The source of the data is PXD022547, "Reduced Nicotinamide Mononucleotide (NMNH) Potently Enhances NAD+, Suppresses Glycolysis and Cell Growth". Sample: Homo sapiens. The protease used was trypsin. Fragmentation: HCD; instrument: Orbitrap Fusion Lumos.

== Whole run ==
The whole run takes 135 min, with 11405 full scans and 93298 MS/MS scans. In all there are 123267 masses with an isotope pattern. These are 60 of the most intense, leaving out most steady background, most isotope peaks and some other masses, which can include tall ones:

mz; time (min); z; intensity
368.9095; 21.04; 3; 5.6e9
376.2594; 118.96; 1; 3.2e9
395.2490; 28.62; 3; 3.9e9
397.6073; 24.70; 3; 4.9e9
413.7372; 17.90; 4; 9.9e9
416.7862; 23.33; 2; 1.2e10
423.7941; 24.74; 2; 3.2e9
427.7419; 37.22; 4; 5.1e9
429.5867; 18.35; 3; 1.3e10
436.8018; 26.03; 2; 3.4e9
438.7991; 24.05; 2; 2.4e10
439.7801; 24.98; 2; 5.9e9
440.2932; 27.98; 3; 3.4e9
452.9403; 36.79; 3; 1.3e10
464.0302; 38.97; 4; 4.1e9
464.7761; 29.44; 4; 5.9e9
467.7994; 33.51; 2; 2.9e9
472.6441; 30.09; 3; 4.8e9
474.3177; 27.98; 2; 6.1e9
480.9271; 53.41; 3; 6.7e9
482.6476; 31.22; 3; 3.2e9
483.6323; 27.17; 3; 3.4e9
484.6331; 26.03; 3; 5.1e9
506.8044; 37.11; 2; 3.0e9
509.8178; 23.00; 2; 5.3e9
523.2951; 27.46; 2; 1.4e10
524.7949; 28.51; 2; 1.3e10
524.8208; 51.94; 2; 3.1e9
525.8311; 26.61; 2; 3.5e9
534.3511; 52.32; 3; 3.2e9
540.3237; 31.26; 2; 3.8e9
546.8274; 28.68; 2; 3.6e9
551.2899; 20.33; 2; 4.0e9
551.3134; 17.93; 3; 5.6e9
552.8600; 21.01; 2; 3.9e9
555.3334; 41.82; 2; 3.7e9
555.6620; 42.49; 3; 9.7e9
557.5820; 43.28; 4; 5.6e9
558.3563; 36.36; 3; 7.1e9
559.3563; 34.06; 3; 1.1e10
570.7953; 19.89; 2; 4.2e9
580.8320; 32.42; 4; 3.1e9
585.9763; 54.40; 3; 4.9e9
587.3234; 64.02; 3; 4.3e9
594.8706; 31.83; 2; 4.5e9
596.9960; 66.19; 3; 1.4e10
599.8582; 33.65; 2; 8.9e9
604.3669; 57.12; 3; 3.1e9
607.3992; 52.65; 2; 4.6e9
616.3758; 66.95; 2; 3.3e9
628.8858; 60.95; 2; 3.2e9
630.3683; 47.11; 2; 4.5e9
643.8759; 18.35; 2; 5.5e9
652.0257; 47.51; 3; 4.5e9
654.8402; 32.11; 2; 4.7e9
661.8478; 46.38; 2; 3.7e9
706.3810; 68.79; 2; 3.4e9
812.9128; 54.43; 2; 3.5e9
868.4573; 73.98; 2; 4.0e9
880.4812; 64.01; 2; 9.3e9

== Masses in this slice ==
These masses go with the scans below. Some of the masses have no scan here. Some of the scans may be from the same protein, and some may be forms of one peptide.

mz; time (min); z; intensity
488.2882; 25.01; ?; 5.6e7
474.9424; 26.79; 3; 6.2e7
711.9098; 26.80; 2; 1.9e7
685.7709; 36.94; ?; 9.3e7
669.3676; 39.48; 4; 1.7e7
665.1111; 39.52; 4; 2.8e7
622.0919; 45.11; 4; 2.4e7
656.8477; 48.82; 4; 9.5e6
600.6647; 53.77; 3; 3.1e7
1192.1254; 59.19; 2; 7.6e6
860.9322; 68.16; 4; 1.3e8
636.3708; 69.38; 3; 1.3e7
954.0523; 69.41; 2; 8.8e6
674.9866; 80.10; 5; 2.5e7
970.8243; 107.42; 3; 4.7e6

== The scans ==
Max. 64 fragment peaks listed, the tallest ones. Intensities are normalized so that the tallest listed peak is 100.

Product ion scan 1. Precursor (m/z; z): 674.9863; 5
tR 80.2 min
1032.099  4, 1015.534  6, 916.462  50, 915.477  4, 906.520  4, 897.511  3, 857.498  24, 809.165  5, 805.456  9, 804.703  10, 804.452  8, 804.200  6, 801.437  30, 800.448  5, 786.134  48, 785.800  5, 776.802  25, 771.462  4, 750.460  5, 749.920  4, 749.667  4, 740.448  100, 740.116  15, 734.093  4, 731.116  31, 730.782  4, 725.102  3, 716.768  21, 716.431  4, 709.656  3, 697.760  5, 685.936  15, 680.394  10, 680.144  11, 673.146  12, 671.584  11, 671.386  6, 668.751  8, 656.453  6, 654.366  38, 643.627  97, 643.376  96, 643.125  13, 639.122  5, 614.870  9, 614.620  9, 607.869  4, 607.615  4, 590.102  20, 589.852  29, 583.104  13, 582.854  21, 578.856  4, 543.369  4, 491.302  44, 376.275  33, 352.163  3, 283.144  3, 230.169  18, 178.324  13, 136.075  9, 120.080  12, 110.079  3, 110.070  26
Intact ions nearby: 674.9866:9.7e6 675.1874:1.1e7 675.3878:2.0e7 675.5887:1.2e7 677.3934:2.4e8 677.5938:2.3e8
Top hit: (+229.16)-LLSLLEK(+229.16)DEFK(+229.16)SGAHVDFYDK(+229.16)
ID confidence: confident, 99%
Competing matches: -
What each peak is:
imm(H): 110.070
imm(F): 120.080
imm(Y): 136.075
whole tag: 230.169
int. HVD: 352.163
y1: 376.275
y2: 491.302
b3: 543.369
y3: 654.366
b4: 656.453
b11+++: 668.751
parent-H2O^5: 671.386
parent-NH3^5: 671.584
b8++: 685.936
b12+++: 697.760
b13+++: 716.768
b14+++: 740.448
b9++: 750.460
b15+++: 786.134
y4: 801.437
b17+++: 857.498
b18+++: 906.520
y5: 916.462
y6: 1015.534

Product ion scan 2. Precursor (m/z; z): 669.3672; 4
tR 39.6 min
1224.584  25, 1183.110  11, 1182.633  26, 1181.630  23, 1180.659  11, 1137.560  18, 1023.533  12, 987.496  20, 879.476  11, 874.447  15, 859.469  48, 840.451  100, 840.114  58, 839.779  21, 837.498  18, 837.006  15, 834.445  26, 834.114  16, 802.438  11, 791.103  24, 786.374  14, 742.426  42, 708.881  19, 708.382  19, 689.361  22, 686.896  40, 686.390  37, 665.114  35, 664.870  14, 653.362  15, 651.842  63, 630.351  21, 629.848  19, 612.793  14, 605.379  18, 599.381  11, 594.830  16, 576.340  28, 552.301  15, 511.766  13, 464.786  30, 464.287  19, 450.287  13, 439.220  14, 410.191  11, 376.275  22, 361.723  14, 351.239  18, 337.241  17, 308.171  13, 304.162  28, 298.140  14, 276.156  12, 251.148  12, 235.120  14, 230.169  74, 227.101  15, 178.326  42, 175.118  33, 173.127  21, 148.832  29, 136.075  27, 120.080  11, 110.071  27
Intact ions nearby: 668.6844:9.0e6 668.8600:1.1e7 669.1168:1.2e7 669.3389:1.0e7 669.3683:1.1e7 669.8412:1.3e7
Top hit: (+229.16)-K(+229.16)NPEMEDLPSK(+229.16)GVQEER as its M+1 isotope
ID confidence: likely, 65%
Competing matches: -
What each peak is:
y1: 175.118
whole tag: 230.169
y2: 304.162
b2++: 351.239
b4++: 464.287
b4++ iso1: 464.786
y9++: 629.848
y9++ iso1: 630.351
b7++: 651.842
parent-NH3++++: 664.870
y10++: 686.390
y10++ iso1: 686.896
b8++: 708.382
b8++ iso1: 708.881

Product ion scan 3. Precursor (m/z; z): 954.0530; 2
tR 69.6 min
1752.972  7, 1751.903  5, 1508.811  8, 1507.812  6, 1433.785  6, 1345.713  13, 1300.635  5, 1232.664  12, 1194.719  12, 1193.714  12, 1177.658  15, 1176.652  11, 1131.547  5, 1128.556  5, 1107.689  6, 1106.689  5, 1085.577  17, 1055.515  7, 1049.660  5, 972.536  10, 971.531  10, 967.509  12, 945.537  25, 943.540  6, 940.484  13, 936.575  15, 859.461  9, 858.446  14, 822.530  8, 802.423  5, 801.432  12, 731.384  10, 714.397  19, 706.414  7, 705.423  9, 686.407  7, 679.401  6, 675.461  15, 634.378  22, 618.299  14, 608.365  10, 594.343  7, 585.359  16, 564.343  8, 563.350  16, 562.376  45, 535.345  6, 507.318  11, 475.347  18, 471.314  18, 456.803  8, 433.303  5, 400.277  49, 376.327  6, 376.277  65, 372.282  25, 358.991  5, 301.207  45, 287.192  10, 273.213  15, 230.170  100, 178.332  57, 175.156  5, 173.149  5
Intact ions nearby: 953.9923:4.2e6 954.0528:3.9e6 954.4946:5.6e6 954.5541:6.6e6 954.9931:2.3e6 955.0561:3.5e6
Top hit: (+229.16)-AVANESGLNFISVK(+229.16)
ID confidence: confident, 99%
Competing matches: -
What each peak is:
whole tag: 230.170
a1: 273.213
b1: 301.207
a2: 372.282
y1: 376.277
b2: 400.277
b3: 471.314
y2: 475.347
y3: 562.376
b4: 585.359
y4: 675.461
a5: 686.407
b5: 714.397
b6: 801.432
y5: 822.530
b7: 858.446
y6: 936.575
a8: 943.540
parent-NH3++: 945.537
b8: 971.531
b8 iso1: 972.536
y7: 1049.660
b9: 1085.577
y8: 1106.689
y8 iso1: 1107.689
y9: 1193.714
y9 iso1: 1194.719
b10: 1232.664
b11: 1345.713
y12: 1507.812
y12 iso1: 1508.811
Looks chimeric with: (+229.16)-GLYAAFDC(+57.02)TATMK(+229.16) (2+), giving y2 507.318, y3 608.365, b4 634.378, y4 679.401, y6 940.484, b7 967.509, y7 1055.515

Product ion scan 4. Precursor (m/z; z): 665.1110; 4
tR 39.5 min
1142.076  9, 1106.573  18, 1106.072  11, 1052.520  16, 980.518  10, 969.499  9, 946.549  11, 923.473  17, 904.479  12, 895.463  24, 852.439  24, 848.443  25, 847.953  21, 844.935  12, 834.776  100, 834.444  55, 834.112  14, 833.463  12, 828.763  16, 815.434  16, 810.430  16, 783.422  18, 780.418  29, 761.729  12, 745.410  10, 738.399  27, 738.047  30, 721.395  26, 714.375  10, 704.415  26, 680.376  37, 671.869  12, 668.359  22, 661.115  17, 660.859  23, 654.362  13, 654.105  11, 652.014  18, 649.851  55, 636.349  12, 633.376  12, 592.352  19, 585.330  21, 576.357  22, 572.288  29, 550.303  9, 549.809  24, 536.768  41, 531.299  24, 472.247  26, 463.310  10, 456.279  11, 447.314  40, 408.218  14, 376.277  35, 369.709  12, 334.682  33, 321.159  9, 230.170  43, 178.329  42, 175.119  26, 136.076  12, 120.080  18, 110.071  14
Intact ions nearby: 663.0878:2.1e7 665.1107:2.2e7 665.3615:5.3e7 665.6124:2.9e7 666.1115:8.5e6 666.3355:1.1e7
Top hit: (+229.16)-SRPQGLTEAEQRELEQEAK(+229.16)
ID confidence: confident, 99%
Competing matches: -
What each peak is:
whole tag: 230.170
b5-NH3++: 369.709
y1: 376.277
y2: 447.314
b2-NH3: 456.279
b8++: 549.809
y3: 576.357
b9++: 585.330
b10++: 649.851
b15+++: 652.014
parent-NH3++++: 660.859
parent-NH3++++ iso1: 661.115
y9-NH3++: 671.869
y9++: 680.376
y4: 704.415
y11++: 780.418
b12-NH3++: 783.422
y5: 833.463
y12++: 844.935
y13++: 895.463
b14-NH3++: 904.479
y6: 946.549
y15++: 980.518
b17++: 1106.072
b17++ iso1: 1106.573

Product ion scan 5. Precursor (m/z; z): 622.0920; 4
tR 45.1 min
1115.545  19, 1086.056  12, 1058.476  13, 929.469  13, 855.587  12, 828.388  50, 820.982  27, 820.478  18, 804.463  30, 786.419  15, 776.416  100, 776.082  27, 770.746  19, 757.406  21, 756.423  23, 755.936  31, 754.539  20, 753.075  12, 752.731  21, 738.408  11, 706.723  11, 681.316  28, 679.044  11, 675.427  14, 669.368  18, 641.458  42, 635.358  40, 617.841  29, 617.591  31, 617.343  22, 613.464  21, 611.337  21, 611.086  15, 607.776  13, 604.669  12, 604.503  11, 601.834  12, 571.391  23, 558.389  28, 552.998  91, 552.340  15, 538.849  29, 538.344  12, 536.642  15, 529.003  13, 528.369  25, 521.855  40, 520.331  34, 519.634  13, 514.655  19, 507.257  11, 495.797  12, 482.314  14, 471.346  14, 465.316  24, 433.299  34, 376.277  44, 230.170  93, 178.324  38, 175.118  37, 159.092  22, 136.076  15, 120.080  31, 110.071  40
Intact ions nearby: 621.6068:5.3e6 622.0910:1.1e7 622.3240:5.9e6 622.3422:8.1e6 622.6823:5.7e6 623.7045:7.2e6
Top hit: (+229.16)-GLK(+229.16)TALVERDDFSSGTSSR as its M+1 isotope
ID confidence: confident, 99%
Competing matches: -
What each peak is:
imm(F): 120.080
y1: 175.118
whole tag: 230.170
b5++: 465.316
y5: 507.257
b10+++: 514.655
b6++: 521.855
b11+++: 552.998
b7++: 571.391
y11++: 607.776
parent-H2O++++: 617.343
parent-NH3++++: 617.591
parent-NH3++++ iso1: 617.841
b15+++: 679.044
y7: 681.316
b18+++: 770.746
b11-NH3++: 820.478
b11-NH3++ iso1: 820.982
y8: 828.388

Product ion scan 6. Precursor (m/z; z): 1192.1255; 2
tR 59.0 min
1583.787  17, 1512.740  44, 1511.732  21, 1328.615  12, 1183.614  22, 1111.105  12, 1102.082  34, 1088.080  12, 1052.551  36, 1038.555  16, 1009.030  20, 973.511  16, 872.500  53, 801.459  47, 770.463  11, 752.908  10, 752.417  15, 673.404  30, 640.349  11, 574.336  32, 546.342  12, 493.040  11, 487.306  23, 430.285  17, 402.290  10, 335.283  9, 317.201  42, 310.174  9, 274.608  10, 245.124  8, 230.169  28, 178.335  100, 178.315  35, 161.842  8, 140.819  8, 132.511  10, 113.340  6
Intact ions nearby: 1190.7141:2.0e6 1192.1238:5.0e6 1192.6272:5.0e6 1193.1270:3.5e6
Top hit: (+229.16)-NLEHRLNEM(+15.99)ERTQAQLR
ID confidence: possible, 60%
Competing matches: -
What each peak is:
whole tag: 230.169
y4: 487.306
y7: 872.500
parent-NH3++: 1183.614
b10: 1511.732

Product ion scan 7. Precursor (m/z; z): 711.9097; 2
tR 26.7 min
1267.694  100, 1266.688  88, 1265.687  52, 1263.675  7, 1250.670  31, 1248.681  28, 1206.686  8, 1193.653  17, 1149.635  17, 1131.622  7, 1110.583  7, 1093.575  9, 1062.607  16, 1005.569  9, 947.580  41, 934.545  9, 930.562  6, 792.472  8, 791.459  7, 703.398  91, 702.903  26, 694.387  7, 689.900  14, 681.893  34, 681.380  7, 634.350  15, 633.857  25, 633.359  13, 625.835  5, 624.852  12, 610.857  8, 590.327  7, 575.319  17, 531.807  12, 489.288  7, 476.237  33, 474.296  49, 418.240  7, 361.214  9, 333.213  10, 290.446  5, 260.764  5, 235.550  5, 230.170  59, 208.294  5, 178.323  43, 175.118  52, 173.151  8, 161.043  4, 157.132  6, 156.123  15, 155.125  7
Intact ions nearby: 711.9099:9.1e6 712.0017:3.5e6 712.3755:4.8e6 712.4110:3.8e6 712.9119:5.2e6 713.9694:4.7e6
Top hit: (+229.16)-MDK(+229.16)TAGSVR
ID confidence: confident, 99%
Competing matches: -
What each peak is:
y1: 175.118
whole tag: 230.170
a1: 333.213
b1: 361.214
y4: 418.240
y7++: 474.296
b2: 476.237
b6++: 531.807
b7++: 575.319
y6: 590.327
b8++: 624.852
parent-H2O++: 702.903
parent-NH3++: 703.398
y7-NH3: 930.562
b4: 934.545
y7: 947.580
b5: 1005.569
b6: 1062.607
b7-H2O: 1131.622
b7: 1149.635
b8: 1248.681

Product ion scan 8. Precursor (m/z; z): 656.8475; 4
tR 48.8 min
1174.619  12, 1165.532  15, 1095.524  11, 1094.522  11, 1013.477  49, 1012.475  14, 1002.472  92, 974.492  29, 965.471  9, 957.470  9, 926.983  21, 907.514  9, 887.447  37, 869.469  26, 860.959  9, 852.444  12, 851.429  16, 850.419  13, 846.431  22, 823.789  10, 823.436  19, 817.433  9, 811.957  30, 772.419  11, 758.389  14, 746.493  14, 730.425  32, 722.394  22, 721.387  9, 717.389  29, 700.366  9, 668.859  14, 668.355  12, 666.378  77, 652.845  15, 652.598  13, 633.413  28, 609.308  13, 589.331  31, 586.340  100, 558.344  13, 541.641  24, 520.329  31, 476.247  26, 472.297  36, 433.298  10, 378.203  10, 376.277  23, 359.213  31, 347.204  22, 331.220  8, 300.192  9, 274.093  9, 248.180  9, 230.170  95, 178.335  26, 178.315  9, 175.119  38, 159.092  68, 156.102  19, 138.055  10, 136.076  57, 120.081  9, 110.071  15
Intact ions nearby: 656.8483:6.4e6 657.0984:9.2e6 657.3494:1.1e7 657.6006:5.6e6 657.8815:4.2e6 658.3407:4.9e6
Top hit: ELNWDDYK(+229.16)K(+229.16)QEQLETAR
ID confidence: confident, 99%
Competing matches: -
What each peak is:
imm(Y): 136.076
imm(W): 159.092
y1: 175.119
whole tag: 230.170
y3: 347.204
y4: 476.247
y5: 589.331
parent-NH3++++: 652.598
parent-NH3++++ iso1: 652.845
y9++: 666.378
y6-NH3: 700.366
y6: 717.389
b16+++: 817.433
y7: 846.431
y8-NH3: 957.470
y8: 974.492

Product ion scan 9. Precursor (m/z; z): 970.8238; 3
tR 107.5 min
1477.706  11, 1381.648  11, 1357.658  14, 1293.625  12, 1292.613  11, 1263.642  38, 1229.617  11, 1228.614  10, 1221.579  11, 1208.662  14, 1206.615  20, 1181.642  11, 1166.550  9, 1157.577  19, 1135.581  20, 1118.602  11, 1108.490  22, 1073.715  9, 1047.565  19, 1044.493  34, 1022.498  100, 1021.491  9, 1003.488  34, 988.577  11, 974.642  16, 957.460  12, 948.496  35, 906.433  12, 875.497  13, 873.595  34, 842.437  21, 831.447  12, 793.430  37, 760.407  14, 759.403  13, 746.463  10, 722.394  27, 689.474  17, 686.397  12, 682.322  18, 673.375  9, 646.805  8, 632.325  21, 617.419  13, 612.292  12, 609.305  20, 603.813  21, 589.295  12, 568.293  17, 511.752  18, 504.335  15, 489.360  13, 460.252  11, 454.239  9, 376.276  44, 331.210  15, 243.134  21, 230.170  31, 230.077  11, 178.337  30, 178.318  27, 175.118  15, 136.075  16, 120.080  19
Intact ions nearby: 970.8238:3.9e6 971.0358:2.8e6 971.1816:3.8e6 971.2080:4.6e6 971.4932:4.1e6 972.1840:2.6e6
Top hit: (+229.16)-SYELAGGDLAGLLEALSDM(+15.99)GLEEGVR
ID confidence: confident, 99%
Competing matches: -
What each peak is:
imm(Y): 136.075
y1: 175.118
int. GGD: 230.077
whole tag: 230.170
y3: 331.210
y4: 460.252
y5: 589.295
b3: 609.305
y12++: 646.805
b4: 722.394
y7: 759.403
b5: 793.430
y8-CH4SO: 842.437
y8: 906.433
y9-CH4SO: 957.460
b8: 1022.498
y10-CH4SO: 1044.493
y10: 1108.490
b9: 1135.581
y11-CH4SO: 1157.577
b10: 1206.615
y11: 1221.579
y12-CH4SO: 1228.614
y12-CH4SO iso1: 1229.617
b11: 1263.642
y12: 1292.613
y12 iso1: 1293.625
y13-CH4SO: 1357.658

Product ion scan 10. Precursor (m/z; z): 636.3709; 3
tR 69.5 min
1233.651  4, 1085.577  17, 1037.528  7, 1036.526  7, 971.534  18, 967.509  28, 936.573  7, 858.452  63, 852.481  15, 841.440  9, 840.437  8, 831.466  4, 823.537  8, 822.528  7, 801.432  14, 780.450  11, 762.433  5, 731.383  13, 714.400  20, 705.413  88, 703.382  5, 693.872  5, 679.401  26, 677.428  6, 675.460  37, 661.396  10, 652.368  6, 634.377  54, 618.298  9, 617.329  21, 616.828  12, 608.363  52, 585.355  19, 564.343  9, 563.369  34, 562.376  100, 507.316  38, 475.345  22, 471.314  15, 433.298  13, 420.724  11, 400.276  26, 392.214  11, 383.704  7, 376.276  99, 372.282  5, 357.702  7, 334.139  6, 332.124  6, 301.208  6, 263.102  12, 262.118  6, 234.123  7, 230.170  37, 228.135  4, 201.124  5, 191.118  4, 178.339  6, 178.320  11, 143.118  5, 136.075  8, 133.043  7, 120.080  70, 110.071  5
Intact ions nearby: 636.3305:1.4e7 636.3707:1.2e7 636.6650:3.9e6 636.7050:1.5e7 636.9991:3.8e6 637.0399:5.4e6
Same neutral mass as scan 3, at another charge and at about the same time. Shared peaks include that scan's b8, b9, y1, y2, y3, y4, y5 and y6.
Top hit: (+229.16)-AVANESGLNFISVK(+229.16)
ID confidence: confident, 99%
Competing matches: -
What each peak is:
imm(F): 120.080
int. IS: 201.124
int. LN: 228.135
whole tag: 230.170
int. NF-CO: 234.123
int. NF: 262.118
b1: 301.208
a2: 372.282
y1: 376.276
b2: 400.276
b3: 471.314
y2: 475.345
y3: 562.376
b4: 585.355
y4: 675.460
b5: 714.400
b6: 801.432
y5: 822.528
b7-H2O: 840.437
b7-H2O iso1: 841.440
b7: 858.452
y6: 936.573
b8: 971.534
b9: 1085.577
Looks chimeric with: (+229.16)-GLYAAFDC(+57.02)TATMK(+229.16) (3+), giving y2 507.316, y3 608.363, b4 634.377, y4 679.401, b5 705.413, y5 780.450, b6 852.481, b7 967.509

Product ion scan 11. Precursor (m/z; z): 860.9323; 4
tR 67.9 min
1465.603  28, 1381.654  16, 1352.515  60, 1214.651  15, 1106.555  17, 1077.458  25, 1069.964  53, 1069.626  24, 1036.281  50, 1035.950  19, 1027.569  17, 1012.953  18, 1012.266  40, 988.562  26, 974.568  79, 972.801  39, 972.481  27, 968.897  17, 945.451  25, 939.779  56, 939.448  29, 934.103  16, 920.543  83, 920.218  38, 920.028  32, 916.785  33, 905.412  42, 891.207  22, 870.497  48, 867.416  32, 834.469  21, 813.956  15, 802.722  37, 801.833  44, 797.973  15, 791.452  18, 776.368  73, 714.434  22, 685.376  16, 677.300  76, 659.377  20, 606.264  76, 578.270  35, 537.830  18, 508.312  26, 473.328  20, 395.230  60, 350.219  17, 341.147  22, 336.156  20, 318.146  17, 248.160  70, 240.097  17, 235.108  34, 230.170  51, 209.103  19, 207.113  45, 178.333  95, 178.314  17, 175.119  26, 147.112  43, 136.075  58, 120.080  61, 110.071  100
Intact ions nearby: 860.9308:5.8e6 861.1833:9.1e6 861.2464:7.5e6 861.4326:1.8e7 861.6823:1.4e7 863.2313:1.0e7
Top hit: unidentified

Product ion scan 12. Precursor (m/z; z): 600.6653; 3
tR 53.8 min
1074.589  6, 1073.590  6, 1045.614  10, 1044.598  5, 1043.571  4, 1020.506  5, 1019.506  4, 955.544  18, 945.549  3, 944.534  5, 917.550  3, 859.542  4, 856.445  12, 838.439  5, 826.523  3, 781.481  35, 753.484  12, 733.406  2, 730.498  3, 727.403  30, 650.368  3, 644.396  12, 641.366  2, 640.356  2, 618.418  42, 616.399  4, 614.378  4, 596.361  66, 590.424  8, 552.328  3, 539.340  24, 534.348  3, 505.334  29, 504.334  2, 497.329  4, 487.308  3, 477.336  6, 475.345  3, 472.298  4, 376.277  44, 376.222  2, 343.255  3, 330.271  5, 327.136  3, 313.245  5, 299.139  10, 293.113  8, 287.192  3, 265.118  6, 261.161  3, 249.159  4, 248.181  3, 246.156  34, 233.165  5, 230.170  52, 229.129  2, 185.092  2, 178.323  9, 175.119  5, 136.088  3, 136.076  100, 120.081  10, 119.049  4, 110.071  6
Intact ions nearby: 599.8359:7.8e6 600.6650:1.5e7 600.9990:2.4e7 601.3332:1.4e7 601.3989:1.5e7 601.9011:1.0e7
Top hit: K(+229.16)FLYYEMGYK(+229.16)
ID confidence: probable, 95%
Competing matches: -
What each peak is:
imm(F): 120.081
imm(Y): 136.076
whole tag: 230.170
int. FL-CO: 233.165
int. FL: 261.161
int. YE-CO: 265.118
int. YE: 293.113
int. YY-CO: 299.139
int. YY: 327.136
a1: 330.271
y1: 376.277
a2: 477.336
b2: 505.334
y2: 539.340
a3: 590.424
y3: 596.361
b3: 618.418
y4: 727.403
a4: 753.484
b4: 781.481
y5-H2O: 838.439
y5: 856.445
y6: 1019.506
b6: 1073.590
b6 iso1: 1074.589

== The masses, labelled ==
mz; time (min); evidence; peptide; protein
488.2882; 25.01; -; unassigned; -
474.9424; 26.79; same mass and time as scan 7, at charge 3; (+229.16)-MDK(+229.16)TAGSVR; NFKB2
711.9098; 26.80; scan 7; (+229.16)-MDK(+229.16)TAGSVR; NFKB2
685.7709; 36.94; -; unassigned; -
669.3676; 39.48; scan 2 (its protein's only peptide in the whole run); (+229.16)-K(+229.16)NPEMEDLPSK(+229.16)GVQEER as its M+1 isotope (uncertain); NVL, if the peptide is right (rests on one peptide)
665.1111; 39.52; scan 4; (+229.16)-SRPQGLTEAEQRELEQEAK(+229.16); NFKB2
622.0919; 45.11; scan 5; (+229.16)-GLK(+229.16)TALVERDDFSSGTSSR as its M+1 isotope; GPD2
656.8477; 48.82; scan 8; ELNWDDYK(+229.16)K(+229.16)QEQLETAR; GPD2
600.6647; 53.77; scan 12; K(+229.16)FLYYEMGYK(+229.16); GPD2
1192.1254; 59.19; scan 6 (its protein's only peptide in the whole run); (+229.16)-NLEHRLNEM(+15.99)ERTQAQLR (uncertain); RASAL3, if the peptide is right (rests on one peptide)
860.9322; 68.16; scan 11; unassigned; -
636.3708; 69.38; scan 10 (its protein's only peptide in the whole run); (+229.16)-AVANESGLNFISVK(+229.16); NVL (rests on one peptide)
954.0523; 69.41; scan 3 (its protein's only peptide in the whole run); (+229.16)-AVANESGLNFISVK(+229.16); NVL (rests on one peptide)
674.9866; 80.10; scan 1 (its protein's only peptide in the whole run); (+229.16)-LLSLLEK(+229.16)DEFK(+229.16)SGAHVDFYDK(+229.16); SPR (rests on one peptide)
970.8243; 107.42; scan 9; (+229.16)-SYELAGGDLAGLLEALSDM(+15.99)GLEEGVR; NFKB2

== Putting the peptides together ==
- Scans 4, 7 and 9: 3 peptides of Nuclear factor NF-kappa-B p100 subunit (NFKB2, Q00653). These scans cover residues 161-179, 233-241 and 820-845 of its 900 residues.
- Scans 5, 8 and 12: 3 peptides of Glycerol-3-phosphate dehydrogenase, mitochondrial (GPD2, P43304). These scans cover residues 92-110 and 580-606 of its 727 residues.